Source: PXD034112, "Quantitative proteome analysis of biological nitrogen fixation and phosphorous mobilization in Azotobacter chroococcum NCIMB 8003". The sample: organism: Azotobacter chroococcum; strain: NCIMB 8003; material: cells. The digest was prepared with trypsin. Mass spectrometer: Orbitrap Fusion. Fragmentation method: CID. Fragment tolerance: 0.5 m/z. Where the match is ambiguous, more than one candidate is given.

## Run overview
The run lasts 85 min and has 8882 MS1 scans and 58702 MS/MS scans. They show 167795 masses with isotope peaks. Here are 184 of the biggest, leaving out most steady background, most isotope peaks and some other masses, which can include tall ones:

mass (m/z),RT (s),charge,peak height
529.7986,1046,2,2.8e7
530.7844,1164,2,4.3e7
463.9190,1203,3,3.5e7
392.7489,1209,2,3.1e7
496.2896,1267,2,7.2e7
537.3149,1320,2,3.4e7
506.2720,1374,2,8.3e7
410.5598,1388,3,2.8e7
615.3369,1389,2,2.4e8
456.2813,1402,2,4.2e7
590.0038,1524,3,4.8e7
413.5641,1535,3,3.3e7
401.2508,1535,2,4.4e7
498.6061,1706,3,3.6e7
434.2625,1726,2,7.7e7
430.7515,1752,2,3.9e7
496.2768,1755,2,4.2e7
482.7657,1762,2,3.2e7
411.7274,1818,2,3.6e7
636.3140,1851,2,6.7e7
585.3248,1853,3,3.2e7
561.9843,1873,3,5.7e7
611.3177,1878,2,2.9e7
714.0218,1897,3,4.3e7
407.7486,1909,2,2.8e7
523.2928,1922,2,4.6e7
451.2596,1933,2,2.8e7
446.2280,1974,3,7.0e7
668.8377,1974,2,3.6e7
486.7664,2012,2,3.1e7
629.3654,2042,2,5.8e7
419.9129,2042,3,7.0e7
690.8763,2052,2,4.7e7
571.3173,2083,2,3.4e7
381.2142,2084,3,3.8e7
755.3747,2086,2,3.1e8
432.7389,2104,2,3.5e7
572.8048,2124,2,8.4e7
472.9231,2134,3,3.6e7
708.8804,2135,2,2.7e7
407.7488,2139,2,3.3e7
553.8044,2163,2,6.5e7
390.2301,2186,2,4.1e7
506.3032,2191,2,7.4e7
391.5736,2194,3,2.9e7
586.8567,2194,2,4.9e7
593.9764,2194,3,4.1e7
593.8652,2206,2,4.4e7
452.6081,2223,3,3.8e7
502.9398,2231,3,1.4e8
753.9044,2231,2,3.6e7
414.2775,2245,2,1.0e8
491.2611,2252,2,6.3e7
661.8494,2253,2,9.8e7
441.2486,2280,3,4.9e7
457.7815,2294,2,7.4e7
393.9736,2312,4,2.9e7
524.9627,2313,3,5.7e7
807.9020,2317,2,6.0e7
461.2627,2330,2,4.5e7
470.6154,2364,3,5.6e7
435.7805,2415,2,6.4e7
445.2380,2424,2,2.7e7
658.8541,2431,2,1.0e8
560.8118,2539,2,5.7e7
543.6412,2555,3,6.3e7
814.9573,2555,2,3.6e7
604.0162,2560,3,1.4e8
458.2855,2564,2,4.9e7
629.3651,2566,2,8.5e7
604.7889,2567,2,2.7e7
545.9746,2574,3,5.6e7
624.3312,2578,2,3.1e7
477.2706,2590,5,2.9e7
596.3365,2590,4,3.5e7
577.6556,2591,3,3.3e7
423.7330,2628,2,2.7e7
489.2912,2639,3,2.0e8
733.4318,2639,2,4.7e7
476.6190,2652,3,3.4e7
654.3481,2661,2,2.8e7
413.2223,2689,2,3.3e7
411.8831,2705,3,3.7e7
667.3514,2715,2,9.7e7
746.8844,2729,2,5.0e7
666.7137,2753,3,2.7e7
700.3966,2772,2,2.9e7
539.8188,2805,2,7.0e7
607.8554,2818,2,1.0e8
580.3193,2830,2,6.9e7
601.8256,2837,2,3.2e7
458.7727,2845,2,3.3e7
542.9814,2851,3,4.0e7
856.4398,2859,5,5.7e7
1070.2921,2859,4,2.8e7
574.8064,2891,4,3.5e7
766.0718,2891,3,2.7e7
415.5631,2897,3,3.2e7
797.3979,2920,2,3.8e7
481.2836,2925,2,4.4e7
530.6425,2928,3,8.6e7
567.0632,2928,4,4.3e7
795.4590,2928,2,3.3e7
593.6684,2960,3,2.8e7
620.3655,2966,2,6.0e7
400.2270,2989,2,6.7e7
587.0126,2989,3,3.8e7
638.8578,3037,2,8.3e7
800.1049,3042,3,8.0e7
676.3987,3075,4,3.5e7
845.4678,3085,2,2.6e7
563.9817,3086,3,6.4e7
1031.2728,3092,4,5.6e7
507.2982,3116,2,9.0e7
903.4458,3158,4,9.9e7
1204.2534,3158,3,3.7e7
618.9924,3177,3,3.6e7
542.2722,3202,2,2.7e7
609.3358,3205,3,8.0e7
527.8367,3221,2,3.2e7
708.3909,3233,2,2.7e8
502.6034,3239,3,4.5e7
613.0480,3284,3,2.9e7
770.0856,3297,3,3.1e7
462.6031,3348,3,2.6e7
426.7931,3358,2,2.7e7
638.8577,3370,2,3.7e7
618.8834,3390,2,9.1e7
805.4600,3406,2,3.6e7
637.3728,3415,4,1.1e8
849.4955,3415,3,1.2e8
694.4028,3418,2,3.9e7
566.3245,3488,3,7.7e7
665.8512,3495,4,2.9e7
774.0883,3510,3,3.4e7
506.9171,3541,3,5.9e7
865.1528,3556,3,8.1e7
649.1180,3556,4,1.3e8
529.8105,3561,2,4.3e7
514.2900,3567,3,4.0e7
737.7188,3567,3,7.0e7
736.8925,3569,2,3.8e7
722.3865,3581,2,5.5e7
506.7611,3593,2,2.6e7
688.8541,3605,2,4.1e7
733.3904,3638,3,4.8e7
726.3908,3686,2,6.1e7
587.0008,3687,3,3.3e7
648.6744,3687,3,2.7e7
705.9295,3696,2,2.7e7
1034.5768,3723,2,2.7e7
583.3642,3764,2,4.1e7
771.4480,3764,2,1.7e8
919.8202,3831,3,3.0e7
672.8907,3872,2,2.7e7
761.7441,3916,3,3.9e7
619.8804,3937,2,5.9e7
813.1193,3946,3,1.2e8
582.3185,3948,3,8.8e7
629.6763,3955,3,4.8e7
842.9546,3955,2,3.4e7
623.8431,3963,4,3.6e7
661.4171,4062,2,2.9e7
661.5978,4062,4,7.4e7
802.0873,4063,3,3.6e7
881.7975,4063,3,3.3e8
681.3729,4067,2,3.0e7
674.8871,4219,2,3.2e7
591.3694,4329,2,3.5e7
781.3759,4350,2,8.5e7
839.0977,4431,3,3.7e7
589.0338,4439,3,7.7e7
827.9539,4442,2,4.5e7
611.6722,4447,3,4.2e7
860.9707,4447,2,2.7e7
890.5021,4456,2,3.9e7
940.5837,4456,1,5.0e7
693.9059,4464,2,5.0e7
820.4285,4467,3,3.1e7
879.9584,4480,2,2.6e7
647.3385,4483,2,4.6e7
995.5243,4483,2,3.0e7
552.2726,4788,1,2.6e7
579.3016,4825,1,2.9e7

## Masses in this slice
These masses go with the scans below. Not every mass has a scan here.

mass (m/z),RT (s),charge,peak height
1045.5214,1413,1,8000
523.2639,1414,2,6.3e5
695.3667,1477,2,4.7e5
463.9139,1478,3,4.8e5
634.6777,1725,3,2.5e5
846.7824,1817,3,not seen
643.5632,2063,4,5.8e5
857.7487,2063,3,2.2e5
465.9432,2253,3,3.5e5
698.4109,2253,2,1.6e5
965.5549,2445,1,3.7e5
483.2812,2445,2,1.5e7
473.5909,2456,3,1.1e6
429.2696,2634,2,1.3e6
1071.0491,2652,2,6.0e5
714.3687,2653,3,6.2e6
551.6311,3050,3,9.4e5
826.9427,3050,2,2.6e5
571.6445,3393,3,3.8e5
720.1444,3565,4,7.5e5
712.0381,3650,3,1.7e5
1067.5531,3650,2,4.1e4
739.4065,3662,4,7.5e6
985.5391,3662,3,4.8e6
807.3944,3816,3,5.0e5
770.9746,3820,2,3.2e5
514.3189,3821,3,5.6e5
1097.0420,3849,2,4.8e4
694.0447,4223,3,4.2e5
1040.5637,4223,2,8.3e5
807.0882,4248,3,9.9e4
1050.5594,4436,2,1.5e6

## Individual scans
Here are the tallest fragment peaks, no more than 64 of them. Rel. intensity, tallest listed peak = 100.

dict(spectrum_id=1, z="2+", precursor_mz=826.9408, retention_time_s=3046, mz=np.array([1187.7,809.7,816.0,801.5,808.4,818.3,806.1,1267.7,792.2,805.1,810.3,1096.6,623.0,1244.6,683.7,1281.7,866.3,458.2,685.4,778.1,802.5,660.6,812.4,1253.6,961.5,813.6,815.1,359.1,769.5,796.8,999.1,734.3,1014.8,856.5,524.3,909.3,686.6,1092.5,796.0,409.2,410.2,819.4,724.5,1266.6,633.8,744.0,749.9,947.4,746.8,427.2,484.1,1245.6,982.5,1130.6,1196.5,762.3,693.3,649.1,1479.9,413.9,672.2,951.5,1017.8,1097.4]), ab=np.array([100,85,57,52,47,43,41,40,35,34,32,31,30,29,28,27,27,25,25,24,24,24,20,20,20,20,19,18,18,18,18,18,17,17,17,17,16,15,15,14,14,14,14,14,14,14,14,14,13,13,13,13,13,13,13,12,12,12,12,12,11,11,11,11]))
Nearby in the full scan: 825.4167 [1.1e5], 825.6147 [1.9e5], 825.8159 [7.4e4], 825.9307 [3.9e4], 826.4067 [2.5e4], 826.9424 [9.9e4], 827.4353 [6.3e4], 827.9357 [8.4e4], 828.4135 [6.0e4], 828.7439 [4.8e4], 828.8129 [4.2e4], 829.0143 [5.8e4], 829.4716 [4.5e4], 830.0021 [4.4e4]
ID: VGMVAVDDKTIDYVK
Conf.: firm, 99%
Alternative assignments: nothing close
Peaks accounted for:
409.2	y3 +YVK
524.3	y4 +D
866.3	y7 +KTI
1096.6	y9 +DD
1266.6	y11 +AV
633.8	y11²⁺
683.7	y12²⁺ +V
458.2	b5
672.2	b7 +VD
1244.6	b12
623.0	b12²⁺
769.5	b8-H2O
359.1	a4
818.3	p-H2O²⁺
1245.6	b12 iso1

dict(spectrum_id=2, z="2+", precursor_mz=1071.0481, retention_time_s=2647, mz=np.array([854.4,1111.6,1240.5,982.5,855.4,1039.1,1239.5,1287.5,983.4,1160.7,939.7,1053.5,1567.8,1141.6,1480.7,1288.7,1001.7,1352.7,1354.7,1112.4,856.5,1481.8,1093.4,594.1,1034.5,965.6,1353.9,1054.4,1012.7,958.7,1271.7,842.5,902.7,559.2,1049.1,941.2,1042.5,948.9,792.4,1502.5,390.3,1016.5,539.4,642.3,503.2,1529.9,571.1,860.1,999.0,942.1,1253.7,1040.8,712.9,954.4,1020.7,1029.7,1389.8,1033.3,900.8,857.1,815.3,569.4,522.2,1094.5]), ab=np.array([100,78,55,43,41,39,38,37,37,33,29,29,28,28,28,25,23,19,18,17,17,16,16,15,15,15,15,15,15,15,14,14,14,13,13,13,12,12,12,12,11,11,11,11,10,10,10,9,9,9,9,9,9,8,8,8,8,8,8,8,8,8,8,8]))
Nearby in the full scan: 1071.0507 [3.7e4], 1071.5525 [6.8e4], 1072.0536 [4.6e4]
ID: GSLSTQSGALKEQPYGFNTR
Conf.: firm, 99%
Alternative assignments: nothing close
Peaks accounted for:
390.3	y3 +NTR
854.4	y7
982.5	y8 +Q
1111.6	y9 +E
1239.5	y10 +K
1352.7	y11 +L
1480.7	y13 +GA
1567.8	y14 +S
999.0	y18²⁺
1042.5	y19²⁺ +S
1287.5	b13
1141.6	b12-H2O
855.4	y7 iso1
1288.7	b13 iso1
1353.9	y11 iso1
1481.8	y13 iso1

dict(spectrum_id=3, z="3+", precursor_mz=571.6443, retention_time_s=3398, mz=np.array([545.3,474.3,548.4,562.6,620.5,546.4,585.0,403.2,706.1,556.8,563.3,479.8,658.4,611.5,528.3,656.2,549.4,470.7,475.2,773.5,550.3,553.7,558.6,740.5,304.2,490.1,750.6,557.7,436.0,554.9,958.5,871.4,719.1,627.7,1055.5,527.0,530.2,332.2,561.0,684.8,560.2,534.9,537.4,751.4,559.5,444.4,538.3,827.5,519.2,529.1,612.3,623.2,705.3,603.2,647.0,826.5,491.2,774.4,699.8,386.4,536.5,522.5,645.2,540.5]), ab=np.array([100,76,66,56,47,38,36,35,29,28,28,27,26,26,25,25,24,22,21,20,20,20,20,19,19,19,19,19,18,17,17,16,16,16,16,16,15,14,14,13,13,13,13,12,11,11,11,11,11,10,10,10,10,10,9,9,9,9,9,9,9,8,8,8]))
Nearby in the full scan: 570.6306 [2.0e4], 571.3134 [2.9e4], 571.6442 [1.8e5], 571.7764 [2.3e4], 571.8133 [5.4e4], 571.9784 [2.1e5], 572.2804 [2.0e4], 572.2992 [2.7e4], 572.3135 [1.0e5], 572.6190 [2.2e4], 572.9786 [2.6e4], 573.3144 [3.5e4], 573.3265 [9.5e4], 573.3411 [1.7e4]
ID: HTLTLPYNDLAAVER
Conf.: firm, 99%
Alternative assignments: nothing close
Peaks accounted for:
304.2	y2 +ER
403.2	y3 +V
474.3	y4 +A
545.3	y5 +A
658.4	y6 +L
773.5	y7 +D
444.4	y8²⁺ +N
332.2	b6²⁺
826.5	b7 +Y
470.7	b8²⁺ +N
1055.5	b9 +D
585.0	b10²⁺ +L
620.5	b11²⁺ +A
656.2	b12²⁺ +A
548.4	b5-H2O
528.3	b9²⁺ or y5-NH3
475.2	y4 iso1
546.4	y5 iso1
549.4	b5-H2O iso1
774.4	y7 iso1

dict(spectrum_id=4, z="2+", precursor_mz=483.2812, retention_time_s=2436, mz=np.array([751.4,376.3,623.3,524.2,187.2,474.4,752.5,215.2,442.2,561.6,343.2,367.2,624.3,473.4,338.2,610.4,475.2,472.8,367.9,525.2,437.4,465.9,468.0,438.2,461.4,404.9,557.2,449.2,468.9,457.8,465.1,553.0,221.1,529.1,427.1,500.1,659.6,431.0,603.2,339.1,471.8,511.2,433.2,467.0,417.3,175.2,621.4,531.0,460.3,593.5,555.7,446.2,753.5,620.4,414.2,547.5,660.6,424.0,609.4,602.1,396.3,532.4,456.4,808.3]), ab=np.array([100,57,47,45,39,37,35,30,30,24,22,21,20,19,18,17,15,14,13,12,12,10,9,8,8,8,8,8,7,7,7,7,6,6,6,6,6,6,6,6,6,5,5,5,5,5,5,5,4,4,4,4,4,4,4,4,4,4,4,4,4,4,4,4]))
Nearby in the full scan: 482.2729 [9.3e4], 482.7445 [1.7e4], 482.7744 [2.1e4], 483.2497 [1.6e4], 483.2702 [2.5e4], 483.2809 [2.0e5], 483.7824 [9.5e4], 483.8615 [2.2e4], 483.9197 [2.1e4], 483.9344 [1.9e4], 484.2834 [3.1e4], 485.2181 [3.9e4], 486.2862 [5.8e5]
ID: TLQVSVYR
Conf.: firm, 99%
Alternative assignments: nothing close
Peaks accounted for:
175.2	y1 +R
338.2	y2 +Y
437.4	y3 +V
524.2	y4 +S
623.3	y5 +V
751.4	y6 +Q
376.3	y6²⁺
215.2	b2 +TL
343.2	b3 +Q
442.2	b4 +V
367.2	y6-H2O²⁺
511.2	b5-H2O
610.4	b6-H2O
187.2	a2
474.4	p-H2O²⁺
525.2	y4 iso1
624.3	y5 iso1
752.5	y6 iso1

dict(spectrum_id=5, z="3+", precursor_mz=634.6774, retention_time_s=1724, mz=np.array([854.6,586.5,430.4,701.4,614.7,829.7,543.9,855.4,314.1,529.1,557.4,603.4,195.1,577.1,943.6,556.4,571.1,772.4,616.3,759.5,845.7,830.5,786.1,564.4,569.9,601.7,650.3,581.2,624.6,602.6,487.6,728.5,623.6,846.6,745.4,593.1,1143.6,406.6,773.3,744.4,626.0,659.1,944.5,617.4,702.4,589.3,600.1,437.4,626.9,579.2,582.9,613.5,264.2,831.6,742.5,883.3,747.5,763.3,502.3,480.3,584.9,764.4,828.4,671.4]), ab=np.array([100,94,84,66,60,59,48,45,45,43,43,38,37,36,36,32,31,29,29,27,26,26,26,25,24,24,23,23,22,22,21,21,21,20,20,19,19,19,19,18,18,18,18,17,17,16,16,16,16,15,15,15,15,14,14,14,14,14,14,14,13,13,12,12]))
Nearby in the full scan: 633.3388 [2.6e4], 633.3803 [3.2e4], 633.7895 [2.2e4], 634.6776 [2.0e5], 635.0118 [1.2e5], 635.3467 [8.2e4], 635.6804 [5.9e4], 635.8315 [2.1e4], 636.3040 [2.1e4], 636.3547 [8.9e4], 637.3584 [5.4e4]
ID: HGHSVLKAENGADGVALAR
Conf.: firm, 99%
Alternative assignments: nothing close
Peaks accounted for:
430.4	y4
586.5	y6 +GV
701.4	y7 +D
943.6	y10 +NGA
1143.6	y12 +AE
786.1	y16²⁺
854.6	y17²⁺ +H
883.3	y18²⁺ +G
589.3	y18³⁺
195.1	b2 +HG
759.5	b7
480.3	b9²⁺ +AE
601.7	b12²⁺ +NGA
659.1	b13²⁺ +D
577.1	b18³⁺
314.1	b3-H2O
742.5	y15²⁺ or b7-NH3
772.4	y8 or b16²⁺
702.4	y7 iso1
944.5	y10 iso1

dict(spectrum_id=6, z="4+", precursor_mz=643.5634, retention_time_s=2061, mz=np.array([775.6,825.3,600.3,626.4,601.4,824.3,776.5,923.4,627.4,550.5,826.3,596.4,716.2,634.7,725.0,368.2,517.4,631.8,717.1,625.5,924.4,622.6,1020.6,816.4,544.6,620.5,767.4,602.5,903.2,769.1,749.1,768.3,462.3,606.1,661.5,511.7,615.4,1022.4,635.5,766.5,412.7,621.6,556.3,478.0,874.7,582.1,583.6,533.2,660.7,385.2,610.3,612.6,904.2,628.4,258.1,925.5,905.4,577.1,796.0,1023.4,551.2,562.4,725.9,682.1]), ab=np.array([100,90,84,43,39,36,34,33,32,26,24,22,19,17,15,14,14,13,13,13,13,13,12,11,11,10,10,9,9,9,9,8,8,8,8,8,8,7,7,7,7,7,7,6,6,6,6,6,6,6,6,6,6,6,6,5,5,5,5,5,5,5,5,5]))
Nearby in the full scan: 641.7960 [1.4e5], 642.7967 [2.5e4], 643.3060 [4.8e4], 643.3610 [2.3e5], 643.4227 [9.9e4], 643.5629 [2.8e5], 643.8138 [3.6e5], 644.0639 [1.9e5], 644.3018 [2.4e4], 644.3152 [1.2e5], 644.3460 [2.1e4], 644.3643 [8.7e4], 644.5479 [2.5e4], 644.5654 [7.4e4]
ID: HIEEEEGVVTQEGHYSVDEKTR
Conf.: good, 90%
Alternative assignments: nothing close
Peaks accounted for:
533.2	y4
660.7	y11²⁺
725.0	y12²⁺ +Q
775.6	y13²⁺ +T
517.4	y13³⁺
825.3	y14²⁺ +V
550.5	y14³⁺
874.7	y15²⁺ +V
903.2	y16²⁺ +G
767.4	b6
824.3	b7 +G
412.7	b7²⁺
923.4	b8 +V
462.3	b8²⁺
1022.4	b9 +V
562.4	b10²⁺ +T
626.4	b11²⁺ +Q
596.4	y10²⁺ or y16-H2O³⁺
924.4	b8 iso1
1023.4	b9 iso1

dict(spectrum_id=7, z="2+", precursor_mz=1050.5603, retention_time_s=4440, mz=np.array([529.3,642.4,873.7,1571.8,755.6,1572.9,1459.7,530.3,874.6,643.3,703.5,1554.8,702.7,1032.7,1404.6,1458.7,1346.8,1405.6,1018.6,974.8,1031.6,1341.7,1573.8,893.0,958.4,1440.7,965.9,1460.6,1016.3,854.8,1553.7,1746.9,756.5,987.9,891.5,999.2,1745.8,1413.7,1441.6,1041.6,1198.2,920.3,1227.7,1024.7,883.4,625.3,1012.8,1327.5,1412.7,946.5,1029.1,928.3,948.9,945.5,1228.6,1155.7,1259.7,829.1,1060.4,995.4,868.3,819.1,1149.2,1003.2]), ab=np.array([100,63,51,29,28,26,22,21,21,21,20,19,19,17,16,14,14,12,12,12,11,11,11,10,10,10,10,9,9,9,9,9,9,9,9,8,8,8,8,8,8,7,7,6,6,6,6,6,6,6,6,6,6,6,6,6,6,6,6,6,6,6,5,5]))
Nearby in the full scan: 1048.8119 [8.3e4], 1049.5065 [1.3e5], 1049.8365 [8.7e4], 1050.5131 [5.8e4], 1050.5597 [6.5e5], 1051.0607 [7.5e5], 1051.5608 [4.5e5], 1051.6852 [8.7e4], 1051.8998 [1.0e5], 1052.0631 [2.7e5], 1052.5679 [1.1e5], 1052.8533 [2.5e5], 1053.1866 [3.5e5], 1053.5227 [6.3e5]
ID: SSLAESLADADGEVILPSAVR
Conf.: good, 90%
Alternative assignments: nothing close
Peaks accounted for:
529.3	y5
642.4	y6 +L
755.6	y7 +I
1155.7	y11
1341.7	y13 +DA
1412.7	y14 +A
945.5	b10
1060.4	b11 +D
1458.7	b15
1571.8	b16 +L
1327.5	b14-H2O
1440.7	b15-H2O
1553.7	b16-H2O
1041.6	p-H2O²⁺
530.3	y5 iso1
643.3	y6 iso1
756.5	y7 iso1
1441.6	b15-H2O iso1
1572.9	b16 iso1

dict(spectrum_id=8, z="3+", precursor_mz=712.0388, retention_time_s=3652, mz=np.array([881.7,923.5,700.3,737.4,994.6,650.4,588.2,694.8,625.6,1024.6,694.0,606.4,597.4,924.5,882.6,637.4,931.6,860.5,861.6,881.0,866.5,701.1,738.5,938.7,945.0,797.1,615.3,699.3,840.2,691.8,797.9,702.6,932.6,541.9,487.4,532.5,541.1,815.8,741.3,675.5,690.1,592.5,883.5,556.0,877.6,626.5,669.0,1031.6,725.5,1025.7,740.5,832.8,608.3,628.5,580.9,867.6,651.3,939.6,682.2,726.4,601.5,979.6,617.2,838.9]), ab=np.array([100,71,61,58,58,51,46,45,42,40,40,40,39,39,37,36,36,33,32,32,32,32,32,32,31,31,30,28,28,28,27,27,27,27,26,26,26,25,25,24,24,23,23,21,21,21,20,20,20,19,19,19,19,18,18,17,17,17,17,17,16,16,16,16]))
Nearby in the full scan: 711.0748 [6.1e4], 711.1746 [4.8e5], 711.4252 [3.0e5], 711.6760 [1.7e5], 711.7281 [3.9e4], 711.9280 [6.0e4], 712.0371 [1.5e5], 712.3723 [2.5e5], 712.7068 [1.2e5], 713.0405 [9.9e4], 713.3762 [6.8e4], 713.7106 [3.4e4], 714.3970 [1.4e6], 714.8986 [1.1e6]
ID: EGQDKIYYLTGESYLQVK
Conf.: firm, 99%
Alternative assignments: nothing close
Peaks accounted for:
487.4	y4
650.4	y5 +Y
737.4	y6 +S
866.5	y7 +E
923.5	y8 +G
1024.6	y9 +T
556.0	b9²⁺
606.4	b10²⁺ +T
699.3	b12²⁺ +GE
881.0	b15²⁺ +SYL
945.0	b16²⁺ +Q
994.6	b17²⁺ +V
651.3	y5 iso1
738.5	y6 iso1
867.6	y7 iso1
924.5	y8 iso1
1025.7	y9 iso1

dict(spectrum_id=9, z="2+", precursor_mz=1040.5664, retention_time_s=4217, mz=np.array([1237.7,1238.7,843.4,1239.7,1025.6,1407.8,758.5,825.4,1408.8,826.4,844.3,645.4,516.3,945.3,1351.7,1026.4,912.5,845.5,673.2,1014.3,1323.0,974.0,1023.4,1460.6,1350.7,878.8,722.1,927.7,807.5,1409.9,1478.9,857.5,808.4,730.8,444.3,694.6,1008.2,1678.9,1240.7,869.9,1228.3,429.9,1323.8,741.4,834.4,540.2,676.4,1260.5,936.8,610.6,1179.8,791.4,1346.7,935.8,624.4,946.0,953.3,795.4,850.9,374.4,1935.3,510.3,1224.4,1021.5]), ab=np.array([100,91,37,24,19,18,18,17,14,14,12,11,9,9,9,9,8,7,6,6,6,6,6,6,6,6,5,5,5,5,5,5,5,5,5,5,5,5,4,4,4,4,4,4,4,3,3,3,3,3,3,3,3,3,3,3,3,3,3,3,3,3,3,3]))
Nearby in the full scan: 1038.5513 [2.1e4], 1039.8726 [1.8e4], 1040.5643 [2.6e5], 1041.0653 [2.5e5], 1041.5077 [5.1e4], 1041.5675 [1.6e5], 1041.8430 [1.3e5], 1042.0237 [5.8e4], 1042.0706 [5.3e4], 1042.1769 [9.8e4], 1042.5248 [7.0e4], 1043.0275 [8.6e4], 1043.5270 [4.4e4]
ID: ADSLSQAGLPDPAVLEIQQK
Conf.: good, 90%
Alternative assignments: nothing close
Peaks accounted for:
516.3	y4
645.4	y5 +E
758.5	y6 +L
857.5	y7 +V
1025.6	y9 +PA
1237.7	y11 +PD
1350.7	y12 +L
1407.8	y13 +G
1478.9	y14 +A
673.2	b7
843.4	b9 +GL
741.4	y6-NH3
825.4	b9-H2O
912.5	a10
844.3	b9 iso1
1026.4	y9 iso1
1238.7	y11 iso1
1408.8	y13 iso1

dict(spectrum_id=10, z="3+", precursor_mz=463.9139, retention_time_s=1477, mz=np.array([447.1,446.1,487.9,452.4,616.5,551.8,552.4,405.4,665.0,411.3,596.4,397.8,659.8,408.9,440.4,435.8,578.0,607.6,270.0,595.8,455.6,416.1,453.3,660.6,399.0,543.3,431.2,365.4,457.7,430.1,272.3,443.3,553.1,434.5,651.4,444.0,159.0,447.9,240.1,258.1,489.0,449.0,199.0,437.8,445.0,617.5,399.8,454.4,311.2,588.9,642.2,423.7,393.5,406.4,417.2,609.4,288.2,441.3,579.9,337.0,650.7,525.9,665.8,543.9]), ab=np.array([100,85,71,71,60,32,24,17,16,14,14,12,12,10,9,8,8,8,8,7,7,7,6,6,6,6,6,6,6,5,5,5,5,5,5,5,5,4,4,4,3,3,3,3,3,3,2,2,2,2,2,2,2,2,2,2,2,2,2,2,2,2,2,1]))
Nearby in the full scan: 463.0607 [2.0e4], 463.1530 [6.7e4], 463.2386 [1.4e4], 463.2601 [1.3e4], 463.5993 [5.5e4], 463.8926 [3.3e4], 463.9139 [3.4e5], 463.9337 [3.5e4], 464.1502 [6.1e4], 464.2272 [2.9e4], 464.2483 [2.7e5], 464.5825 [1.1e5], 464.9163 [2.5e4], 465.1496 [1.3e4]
ID: ASEQASSGEIRVR
Conf.: firm, 99%
Alternative assignments: nothing close
Peaks accounted for:
365.4	y6²⁺
408.9	y7²⁺ +S
452.4	y8²⁺ +S
487.9	y9²⁺ +A
551.8	y10²⁺ +Q
616.5	y11²⁺ +E
411.3	y11³⁺
659.8	y12²⁺ +S
440.4	y12³⁺
159.0	b2 +AS
416.1	b4 +EQ
607.6	y11-H2O²⁺
417.2	b4 iso1

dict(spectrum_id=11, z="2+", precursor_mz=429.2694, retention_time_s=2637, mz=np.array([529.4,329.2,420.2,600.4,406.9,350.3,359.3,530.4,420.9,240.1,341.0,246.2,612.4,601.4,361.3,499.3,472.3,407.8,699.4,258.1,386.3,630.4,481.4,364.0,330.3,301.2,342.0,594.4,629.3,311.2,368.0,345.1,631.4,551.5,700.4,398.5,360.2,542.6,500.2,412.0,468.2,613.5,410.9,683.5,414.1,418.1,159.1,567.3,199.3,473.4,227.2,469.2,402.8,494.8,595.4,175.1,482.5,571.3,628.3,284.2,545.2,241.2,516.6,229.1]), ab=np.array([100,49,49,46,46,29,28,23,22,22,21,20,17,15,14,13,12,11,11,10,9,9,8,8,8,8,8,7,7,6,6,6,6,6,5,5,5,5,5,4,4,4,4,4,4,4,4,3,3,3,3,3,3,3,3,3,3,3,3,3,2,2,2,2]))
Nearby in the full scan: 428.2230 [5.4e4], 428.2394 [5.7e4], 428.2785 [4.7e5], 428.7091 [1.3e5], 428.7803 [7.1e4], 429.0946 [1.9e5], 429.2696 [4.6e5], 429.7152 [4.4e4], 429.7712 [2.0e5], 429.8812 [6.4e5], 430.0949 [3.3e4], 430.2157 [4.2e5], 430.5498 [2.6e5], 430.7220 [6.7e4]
ID: GTVAGLLAR
Conf.: firm, 99%
Alternative assignments: nothing close
Peaks accounted for:
175.1	y1 +R
246.2	y2 +A
359.3	y3 +L
472.3	y4 +L
529.4	y5 +G
600.4	y6 +A
699.4	y7 +V
350.3	y7²⁺
159.1	b2 +GT
258.1	b3 +V
329.2	b4 +A
386.3	b5 +G
499.3	b6 +L
612.4	b7 +L
683.5	b8 +A
240.1	b3-H2O
311.2	b4-H2O
481.4	b6-H2O
594.4	b7-H2O
420.2	p-H2O²⁺
360.2	y3 iso1
473.4	y4 iso1
482.5	b6-H2O iso1
500.2	b6 iso1
530.4	y5 iso1
595.4	b7-H2O iso1
601.4	y6 iso1
613.5	b7 iso1
700.4	y7 iso1

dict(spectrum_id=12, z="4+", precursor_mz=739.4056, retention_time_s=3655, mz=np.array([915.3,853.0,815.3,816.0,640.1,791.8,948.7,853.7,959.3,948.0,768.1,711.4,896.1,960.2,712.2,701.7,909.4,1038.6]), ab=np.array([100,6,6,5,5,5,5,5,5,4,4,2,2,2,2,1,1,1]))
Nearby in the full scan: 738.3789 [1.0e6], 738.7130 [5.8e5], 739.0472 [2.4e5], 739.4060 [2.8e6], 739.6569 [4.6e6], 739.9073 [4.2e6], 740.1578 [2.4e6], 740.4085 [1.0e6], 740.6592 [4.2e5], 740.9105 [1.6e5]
ID: IVGELAAAQGKPVDIAGYYHPNVE(+14.02)LTSK
Conf.: speculative, 20%
Alternative assignments: IVGELAAAQGKPVD(+14.02)IAGYYHPNVELTSK [speculative, 10%]
Positional isomers that this scan does not fully resolve.
Peaks accounted for (best match):
711.4	y12²⁺
815.3	y23³⁺
948.0	y27³⁺

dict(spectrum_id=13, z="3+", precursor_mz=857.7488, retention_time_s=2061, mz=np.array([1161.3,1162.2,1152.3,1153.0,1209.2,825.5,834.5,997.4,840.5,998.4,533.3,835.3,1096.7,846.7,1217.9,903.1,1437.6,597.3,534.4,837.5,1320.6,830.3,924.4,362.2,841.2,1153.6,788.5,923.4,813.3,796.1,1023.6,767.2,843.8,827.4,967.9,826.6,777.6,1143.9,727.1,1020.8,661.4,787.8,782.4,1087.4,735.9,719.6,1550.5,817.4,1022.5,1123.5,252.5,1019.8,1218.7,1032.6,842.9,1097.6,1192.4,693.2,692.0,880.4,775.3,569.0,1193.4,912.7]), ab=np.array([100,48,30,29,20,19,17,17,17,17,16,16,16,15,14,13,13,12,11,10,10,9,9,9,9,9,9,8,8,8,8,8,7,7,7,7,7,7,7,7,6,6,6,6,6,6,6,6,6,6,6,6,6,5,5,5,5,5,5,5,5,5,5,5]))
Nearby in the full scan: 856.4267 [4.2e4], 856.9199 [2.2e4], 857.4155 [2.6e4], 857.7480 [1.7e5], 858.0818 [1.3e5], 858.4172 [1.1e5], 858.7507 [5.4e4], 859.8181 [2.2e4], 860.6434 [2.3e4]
Same neutral mass as scan 6, in a different charge state and at about the same time. Shared peaks include that scan's b8, b9, y4, y13²⁺ and y16²⁺.
ID: HIEEEEGVVTQEGHYSVDEKTR
Conf.: firm, 99%
Alternative assignments: nothing close
Peaks accounted for:
533.3	y4
834.5	y7 +SVD
997.4	y8 +Y
1320.6	y11 +EGH
775.3	y13²⁺ +TQ
903.1	y16²⁺ +GVV
1096.7	y19²⁺ +EEE
1161.3	y20²⁺ +E
1217.9	y21²⁺ +I
923.4	b8
1022.5	b9 +V
1123.5	b10 +T
1437.6	b13 +QEG
719.6	b13²⁺
787.8	b14²⁺ +H
817.4	y7-NH3
1152.3	y20-H2O²⁺
362.2	b3-H2O

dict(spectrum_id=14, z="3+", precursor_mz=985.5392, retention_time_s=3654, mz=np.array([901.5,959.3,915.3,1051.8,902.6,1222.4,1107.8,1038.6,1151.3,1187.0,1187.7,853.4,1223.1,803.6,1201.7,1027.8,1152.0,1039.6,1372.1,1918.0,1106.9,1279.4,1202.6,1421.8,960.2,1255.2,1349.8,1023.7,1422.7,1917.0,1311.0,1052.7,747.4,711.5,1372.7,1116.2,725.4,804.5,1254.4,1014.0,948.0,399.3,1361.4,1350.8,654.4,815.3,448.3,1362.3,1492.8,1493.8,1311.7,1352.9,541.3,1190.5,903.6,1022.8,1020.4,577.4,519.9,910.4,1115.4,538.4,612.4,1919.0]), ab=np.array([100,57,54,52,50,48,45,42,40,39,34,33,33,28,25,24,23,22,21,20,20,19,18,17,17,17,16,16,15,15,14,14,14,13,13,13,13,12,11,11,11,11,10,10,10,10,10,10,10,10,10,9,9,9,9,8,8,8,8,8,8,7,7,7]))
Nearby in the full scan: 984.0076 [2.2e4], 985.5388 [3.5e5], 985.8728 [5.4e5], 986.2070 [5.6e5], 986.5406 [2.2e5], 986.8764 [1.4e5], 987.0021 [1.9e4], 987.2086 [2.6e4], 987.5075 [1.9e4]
ID: IVGELAAAQGKPVDIAGYYHPNVE(+14.02)LTSK
Conf.: fair, 80%
Alternative assignments: nothing close
Peaks accounted for:
448.3	y4
804.5	y7 +NVE(+14.02)
901.5	y8 +P
1201.7	y10 +YH
1421.8	y12 +GY
711.5	y12²⁺
1492.8	y13 +A
803.6	y14²⁺ +I
1051.8	y19²⁺
1115.4	y20²⁺ +Q
1151.3	y21²⁺ +A
1187.0	y22²⁺ +A
1222.4	y23²⁺ +A
815.3	y23³⁺
1372.1	y26²⁺ +GEL
915.3	y26³⁺
948.0	y27³⁺ +V
399.3	b4
654.4	b7 +LAA
725.4	b8 +A
853.4	b9 +Q
1349.8	b14
1027.8	b20²⁺
1254.4	b24²⁺
1311.0	b25²⁺ +L
1361.4	b26²⁺ +T
959.3	y17²⁺ or b19²⁺
1038.6	y9 or b11
1917.0	y17 or b19
902.6	y8 iso1
1202.6	y10 iso1
1350.8	b14 iso1
1422.7	y12 iso1
1493.8	y13 iso1

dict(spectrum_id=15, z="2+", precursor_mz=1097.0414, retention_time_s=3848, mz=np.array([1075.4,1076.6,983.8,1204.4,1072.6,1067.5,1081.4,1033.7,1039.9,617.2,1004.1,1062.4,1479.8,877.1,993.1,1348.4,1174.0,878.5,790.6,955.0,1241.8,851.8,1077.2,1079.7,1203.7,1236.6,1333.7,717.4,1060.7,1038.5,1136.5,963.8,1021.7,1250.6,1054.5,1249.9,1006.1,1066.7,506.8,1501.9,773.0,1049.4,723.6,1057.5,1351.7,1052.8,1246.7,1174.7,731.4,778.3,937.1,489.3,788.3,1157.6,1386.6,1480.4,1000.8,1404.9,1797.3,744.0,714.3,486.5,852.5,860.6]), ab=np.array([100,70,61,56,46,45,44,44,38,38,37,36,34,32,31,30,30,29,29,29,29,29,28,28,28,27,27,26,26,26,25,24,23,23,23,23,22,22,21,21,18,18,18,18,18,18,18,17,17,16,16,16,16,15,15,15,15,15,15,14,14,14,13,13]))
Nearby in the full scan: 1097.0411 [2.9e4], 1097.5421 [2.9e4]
ID: IVDDAAEFEGAPYVVAGNAER
Conf.: speculative, 25%
Alternative assignments: nothing close
Peaks accounted for:
489.3	y4
617.2	y6 +AG
1075.4	y10
1203.7	y12 +GA
1479.8	y14 +FE
714.3	b7
1057.5	y10-H2O

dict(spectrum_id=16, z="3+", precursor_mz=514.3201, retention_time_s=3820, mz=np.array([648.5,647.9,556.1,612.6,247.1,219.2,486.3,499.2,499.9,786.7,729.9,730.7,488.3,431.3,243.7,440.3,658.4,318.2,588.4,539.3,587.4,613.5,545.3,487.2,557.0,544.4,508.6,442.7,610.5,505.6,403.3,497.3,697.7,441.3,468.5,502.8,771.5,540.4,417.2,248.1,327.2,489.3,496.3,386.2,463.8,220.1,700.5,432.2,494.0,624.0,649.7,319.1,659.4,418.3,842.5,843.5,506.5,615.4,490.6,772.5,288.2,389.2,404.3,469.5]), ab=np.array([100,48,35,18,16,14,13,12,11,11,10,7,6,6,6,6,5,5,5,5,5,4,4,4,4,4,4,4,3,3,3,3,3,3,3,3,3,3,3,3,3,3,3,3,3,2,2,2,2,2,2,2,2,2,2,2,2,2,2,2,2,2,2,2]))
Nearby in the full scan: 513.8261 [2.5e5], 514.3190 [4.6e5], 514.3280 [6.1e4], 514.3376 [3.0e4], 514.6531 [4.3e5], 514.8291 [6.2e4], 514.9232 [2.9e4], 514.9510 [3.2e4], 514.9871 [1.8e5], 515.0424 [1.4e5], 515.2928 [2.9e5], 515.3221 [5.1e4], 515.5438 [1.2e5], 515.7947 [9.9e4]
ID: FVAILADLQGPKIR
Conf.: good, 95%
Alternative assignments: nothing close
Peaks accounted for:
288.2	y2 +IR
499.2	y9²⁺
556.1	y10²⁺ +L
612.6	y11²⁺ +I
647.9	y12²⁺ +A
247.1	b2 +FV
318.2	b3 +A
431.3	b4 +I
544.4	b5 +L
615.4	b6 +A
486.3	b9²⁺ +DLQ
219.2	a2
432.2	b4 iso1

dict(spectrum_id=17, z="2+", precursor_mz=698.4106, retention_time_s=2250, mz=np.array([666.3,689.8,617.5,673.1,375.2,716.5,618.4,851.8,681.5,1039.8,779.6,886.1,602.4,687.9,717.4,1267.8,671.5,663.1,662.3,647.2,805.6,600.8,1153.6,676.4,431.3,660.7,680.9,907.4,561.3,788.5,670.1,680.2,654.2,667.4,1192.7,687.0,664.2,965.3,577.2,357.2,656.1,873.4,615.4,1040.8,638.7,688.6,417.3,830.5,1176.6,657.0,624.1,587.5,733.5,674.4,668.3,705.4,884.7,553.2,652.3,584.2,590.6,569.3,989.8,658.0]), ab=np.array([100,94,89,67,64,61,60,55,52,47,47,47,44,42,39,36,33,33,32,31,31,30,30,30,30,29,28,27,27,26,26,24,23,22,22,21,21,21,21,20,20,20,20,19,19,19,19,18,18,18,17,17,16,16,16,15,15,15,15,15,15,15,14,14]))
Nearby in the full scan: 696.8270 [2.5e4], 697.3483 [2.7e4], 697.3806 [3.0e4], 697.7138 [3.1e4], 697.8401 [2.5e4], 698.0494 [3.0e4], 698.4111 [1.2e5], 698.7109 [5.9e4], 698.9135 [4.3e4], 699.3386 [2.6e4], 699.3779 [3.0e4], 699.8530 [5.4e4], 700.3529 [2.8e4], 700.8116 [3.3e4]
ID: KNNPLLVGEAGVGK
Conf.: firm, 99%
Alternative assignments: nothing close
Peaks accounted for:
431.3	y5
617.5	y7 +GE
716.5	y8 +V
1039.8	y11 +PLL
1153.6	y12 +N
1267.8	y13 +N
357.2	b3 +KNN
779.6	b7
1192.7	b12
662.3	b6-H2O
689.8	p-H2O²⁺
1040.8	y11 iso1

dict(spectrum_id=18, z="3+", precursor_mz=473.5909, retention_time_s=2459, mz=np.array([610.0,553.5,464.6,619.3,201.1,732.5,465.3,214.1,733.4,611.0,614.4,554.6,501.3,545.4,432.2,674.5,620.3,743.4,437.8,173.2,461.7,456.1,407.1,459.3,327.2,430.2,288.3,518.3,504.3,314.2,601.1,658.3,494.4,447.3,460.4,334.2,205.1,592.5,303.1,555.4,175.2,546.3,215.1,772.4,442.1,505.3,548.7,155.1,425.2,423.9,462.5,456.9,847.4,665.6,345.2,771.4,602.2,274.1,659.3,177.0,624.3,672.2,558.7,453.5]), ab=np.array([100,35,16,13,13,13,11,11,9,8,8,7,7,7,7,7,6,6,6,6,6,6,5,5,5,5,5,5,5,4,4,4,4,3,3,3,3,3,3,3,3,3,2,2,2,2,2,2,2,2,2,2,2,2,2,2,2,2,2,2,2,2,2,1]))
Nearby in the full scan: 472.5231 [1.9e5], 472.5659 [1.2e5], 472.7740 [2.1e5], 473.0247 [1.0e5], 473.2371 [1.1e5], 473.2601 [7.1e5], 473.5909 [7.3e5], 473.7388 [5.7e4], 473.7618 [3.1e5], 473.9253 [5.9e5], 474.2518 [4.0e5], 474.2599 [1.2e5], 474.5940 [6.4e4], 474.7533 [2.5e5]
ID: AELFRQELEQR
Conf.: firm, 99%
Alternative assignments: nothing close
Peaks accounted for:
175.2	y1 +R
303.1	y2 +Q
432.2	y3 +E
545.4	y4 +L
553.5	y8²⁺
610.0	y9²⁺ +L
201.1	b2 +AE
314.2	b3 +L
437.8	b7²⁺
494.4	b8²⁺ +L
173.2	a2
546.3	y4 iso1

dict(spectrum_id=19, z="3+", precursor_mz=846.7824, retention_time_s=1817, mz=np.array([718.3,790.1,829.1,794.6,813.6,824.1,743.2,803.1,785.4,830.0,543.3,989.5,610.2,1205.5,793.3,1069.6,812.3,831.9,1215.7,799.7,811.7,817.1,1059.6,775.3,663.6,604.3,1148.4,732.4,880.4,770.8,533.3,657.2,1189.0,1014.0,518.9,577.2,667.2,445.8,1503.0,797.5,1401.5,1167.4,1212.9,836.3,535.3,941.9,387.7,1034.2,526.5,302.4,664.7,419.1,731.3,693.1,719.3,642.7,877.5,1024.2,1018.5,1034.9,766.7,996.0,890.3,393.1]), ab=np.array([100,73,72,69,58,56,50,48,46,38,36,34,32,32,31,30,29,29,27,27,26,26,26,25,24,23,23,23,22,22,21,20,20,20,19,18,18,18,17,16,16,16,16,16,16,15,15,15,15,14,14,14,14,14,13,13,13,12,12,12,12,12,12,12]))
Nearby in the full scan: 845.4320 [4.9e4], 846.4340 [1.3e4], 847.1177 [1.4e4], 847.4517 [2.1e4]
ID: KDGKLDNQHTSTGSQQGNVALLAR
Conf.: firm, 98%
Alternative assignments: nothing close
Peaks accounted for:
543.3	y5
813.6	y8 +GNV
1069.6	y10 +QQ
535.3	y10²⁺
1503.0	y15
941.9	y18²⁺ +NQH
1148.4	y22²⁺
1205.5	y23²⁺ +D
657.2	b6
518.9	b9²⁺ +NQH
663.6	b12²⁺ +TST
799.7	b15²⁺ +GSQ
1034.2	b20²⁺
1018.5	b9-H2O
989.5	b19-H2O²⁺

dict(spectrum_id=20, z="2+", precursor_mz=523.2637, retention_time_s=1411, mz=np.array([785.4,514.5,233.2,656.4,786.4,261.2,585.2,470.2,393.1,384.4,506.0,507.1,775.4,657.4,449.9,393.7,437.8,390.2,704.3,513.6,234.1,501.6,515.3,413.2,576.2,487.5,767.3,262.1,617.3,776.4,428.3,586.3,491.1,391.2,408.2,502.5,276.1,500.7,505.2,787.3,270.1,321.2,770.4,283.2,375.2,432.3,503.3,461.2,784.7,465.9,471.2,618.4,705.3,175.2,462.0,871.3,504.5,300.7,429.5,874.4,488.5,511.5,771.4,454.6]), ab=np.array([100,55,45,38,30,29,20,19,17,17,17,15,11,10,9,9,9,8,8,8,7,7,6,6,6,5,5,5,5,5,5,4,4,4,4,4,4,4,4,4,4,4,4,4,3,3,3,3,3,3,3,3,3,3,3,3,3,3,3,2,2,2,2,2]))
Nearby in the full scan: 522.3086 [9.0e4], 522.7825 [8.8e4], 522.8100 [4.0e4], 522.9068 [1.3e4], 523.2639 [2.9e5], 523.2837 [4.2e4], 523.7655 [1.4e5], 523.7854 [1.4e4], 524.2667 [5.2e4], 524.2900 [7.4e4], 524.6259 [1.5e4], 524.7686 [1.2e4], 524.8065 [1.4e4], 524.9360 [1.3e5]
ID: FIEADGHTR
Conf.: firm, 99%
Alternative assignments: nothing close
Peaks accounted for:
175.2	y1 +R
276.1	y2 +T
413.2	y3 +H
470.2	y4 +G
585.2	y5 +D
656.4	y6 +A
785.4	y7 +E
393.1	y7²⁺
449.9	y8²⁺ +I
261.2	b2 +FI
390.2	b3 +E
461.2	b4 +A
576.2	b5 +D
770.4	b7 +GH
871.3	b8 +T
767.3	y7-H2O
384.4	y7-H2O²⁺
233.2	a2
514.5	p-H2O²⁺
471.2	y4 iso1
586.3	y5 iso1
657.4	y6 iso1
771.4	b7 iso1
786.4	y7 iso1

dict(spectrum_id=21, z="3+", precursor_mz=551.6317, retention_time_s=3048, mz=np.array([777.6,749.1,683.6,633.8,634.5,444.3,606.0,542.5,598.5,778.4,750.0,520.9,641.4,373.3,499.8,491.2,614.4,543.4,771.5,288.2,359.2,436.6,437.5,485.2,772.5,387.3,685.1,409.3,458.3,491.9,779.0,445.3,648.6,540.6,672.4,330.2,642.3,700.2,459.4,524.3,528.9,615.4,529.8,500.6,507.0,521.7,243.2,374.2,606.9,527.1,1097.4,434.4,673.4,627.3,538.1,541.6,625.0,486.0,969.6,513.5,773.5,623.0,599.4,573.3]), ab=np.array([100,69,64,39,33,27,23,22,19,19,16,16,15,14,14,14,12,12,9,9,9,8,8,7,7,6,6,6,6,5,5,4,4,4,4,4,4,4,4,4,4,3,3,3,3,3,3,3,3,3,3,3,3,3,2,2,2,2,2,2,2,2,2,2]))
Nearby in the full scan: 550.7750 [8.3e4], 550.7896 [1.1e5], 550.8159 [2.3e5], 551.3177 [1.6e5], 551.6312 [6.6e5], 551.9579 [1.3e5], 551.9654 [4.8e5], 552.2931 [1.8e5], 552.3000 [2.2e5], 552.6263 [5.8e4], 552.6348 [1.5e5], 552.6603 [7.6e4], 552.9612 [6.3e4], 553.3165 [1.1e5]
Same neutral mass as scan 1, at another charge and at about the same time. The peaks in common include that scan's b7, b12²⁺, y3, y4, y11²⁺ and y12²⁺.
ID: VGMVAVDDKTIDYVK
Conf.: firm, 99%
Alternative assignments: nothing close
Peaks accounted for:
409.3	y3 +YVK
524.3	y4 +D
491.2	y8²⁺
598.5	y10²⁺ +VD
633.8	y11²⁺ +A
683.6	y12²⁺ +V
749.1	y13²⁺ +M
777.6	y14²⁺ +G
288.2	b3 +VGM
387.3	b4 +V
672.4	b7 +AVD
623.0	b12²⁺
359.2	a4
499.8	y13³⁺ or b10-H2O²⁺

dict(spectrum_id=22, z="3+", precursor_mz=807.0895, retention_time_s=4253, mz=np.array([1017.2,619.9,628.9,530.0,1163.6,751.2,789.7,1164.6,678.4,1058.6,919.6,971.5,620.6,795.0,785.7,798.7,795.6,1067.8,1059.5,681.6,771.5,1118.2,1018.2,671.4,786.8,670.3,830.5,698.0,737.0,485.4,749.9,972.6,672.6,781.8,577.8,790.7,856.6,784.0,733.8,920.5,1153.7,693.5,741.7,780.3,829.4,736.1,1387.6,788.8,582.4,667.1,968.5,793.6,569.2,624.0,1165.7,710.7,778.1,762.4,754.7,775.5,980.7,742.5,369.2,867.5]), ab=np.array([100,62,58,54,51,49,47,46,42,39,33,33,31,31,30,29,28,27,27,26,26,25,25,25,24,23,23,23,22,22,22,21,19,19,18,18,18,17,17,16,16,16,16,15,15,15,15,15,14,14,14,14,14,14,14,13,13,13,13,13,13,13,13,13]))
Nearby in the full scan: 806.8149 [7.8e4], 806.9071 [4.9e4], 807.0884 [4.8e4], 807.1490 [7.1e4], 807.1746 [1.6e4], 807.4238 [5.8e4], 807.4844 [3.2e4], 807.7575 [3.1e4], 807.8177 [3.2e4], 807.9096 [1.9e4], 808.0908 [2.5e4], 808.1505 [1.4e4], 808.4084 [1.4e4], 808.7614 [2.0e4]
ID: IGQALHWLPFPTPC(+57.02)NNPAMVR
Conf.: tentative, 60%
Alternative assignments: nothing close
Peaks accounted for:
1058.6	y9
530.0	y9²⁺
628.9	y11²⁺ +PT
751.2	y13²⁺ +PF
1153.7	y20²⁺
919.6	b8
1163.6	b10 +PF
582.4	b10²⁺
681.6	b12²⁺ +PT
670.3	y6-NH3
693.5	y12-H2O²⁺
920.5	b8 iso1
1059.5	y9 iso1
1164.6	b10 iso1

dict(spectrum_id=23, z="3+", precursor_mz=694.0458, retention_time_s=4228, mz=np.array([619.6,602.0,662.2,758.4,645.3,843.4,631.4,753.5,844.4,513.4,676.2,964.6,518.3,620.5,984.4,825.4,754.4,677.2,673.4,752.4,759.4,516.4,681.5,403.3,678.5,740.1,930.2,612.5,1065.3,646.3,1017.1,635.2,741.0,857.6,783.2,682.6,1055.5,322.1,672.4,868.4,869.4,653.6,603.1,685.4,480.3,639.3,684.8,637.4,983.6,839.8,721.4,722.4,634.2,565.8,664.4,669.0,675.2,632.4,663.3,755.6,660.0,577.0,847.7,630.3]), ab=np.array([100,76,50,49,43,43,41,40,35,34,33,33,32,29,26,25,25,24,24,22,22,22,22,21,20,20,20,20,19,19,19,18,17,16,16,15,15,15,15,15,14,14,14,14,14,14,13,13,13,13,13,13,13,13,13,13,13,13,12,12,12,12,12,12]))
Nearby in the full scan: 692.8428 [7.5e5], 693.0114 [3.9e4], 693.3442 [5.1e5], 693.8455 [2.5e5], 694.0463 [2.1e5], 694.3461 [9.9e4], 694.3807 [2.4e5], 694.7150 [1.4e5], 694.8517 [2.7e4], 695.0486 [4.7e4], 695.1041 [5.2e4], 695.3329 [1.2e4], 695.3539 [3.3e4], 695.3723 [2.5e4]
Same neutral mass as scan 9, at another charge and at about the same time. The peaks in common include scan 9's b7, b9, y4, y5, y6 and y7.
ID: ADSLSQAGLPDPAVLEIQQK
Conf.: firm, 99%
Alternative assignments: nothing close
Peaks accounted for:
403.3	y3 +QQK
516.4	y4 +I
645.3	y5 +E
758.4	y6 +L
857.6	y7 +V
513.4	y9²⁺ +PA
619.6	y11²⁺ +PD
676.2	y12²⁺ +L
740.1	y14²⁺ +AG
847.7	y16²⁺ +SQ
602.0	b6
673.4	b7 +A
843.4	b9 +GL
1055.5	b11 +PD
577.0	b12²⁺ +P
612.5	b13²⁺ +A
662.2	b14²⁺ +V
839.8	b17²⁺ +LEI
825.4	b9-H2O
603.1	b6 iso1
646.3	y5 iso1
759.4	y6 iso1

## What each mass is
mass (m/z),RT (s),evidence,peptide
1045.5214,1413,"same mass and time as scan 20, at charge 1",FIEADGHTR
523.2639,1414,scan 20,FIEADGHTR
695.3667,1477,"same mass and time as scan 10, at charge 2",ASEQASSGEIRVR
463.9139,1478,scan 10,ASEQASSGEIRVR
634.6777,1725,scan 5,HGHSVLKAENGADGVALAR
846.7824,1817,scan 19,KDGKLDNQHTSTGSQQGNVALLAR
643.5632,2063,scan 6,HIEEEEGVVTQEGHYSVDEKTR
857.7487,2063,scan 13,HIEEEEGVVTQEGHYSVDEKTR
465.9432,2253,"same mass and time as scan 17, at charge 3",KNNPLLVGEAGVGK
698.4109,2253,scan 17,KNNPLLVGEAGVGK
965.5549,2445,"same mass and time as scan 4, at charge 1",TLQVSVYR
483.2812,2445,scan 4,TLQVSVYR
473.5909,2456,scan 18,AELFRQELEQR
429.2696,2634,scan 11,GTVAGLLAR
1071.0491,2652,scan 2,GSLSTQSGALKEQPYGFNTR
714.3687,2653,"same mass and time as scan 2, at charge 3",GSLSTQSGALKEQPYGFNTR
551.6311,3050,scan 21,VGMVAVDDKTIDYVK
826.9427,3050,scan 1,VGMVAVDDKTIDYVK
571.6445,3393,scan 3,HTLTLPYNDLAAVER
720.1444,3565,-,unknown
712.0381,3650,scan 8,EGQDKIYYLTGESYLQVK
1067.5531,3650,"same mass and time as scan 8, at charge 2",EGQDKIYYLTGESYLQVK
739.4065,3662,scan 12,IVGELAAAQGKPVDIAGYYHPNVE(+14.02)LTSK (only a guess)
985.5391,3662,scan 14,IVGELAAAQGKPVDIAGYYHPNVE(+14.02)LTSK (uncertain)
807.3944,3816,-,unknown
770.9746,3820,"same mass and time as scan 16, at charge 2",FVAILADLQGPKIR
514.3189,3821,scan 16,FVAILADLQGPKIR
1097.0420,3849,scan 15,IVDDAAEFEGAPYVVAGNAER (only a guess)
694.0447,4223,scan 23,ADSLSQAGLPDPAVLEIQQK
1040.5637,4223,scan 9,ADSLSQAGLPDPAVLEIQQK
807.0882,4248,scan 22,IGQALHWLPFPTPC(+57.02)NNPAMVR (uncertain)
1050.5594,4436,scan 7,SSLAESLADADGEVILPSAVR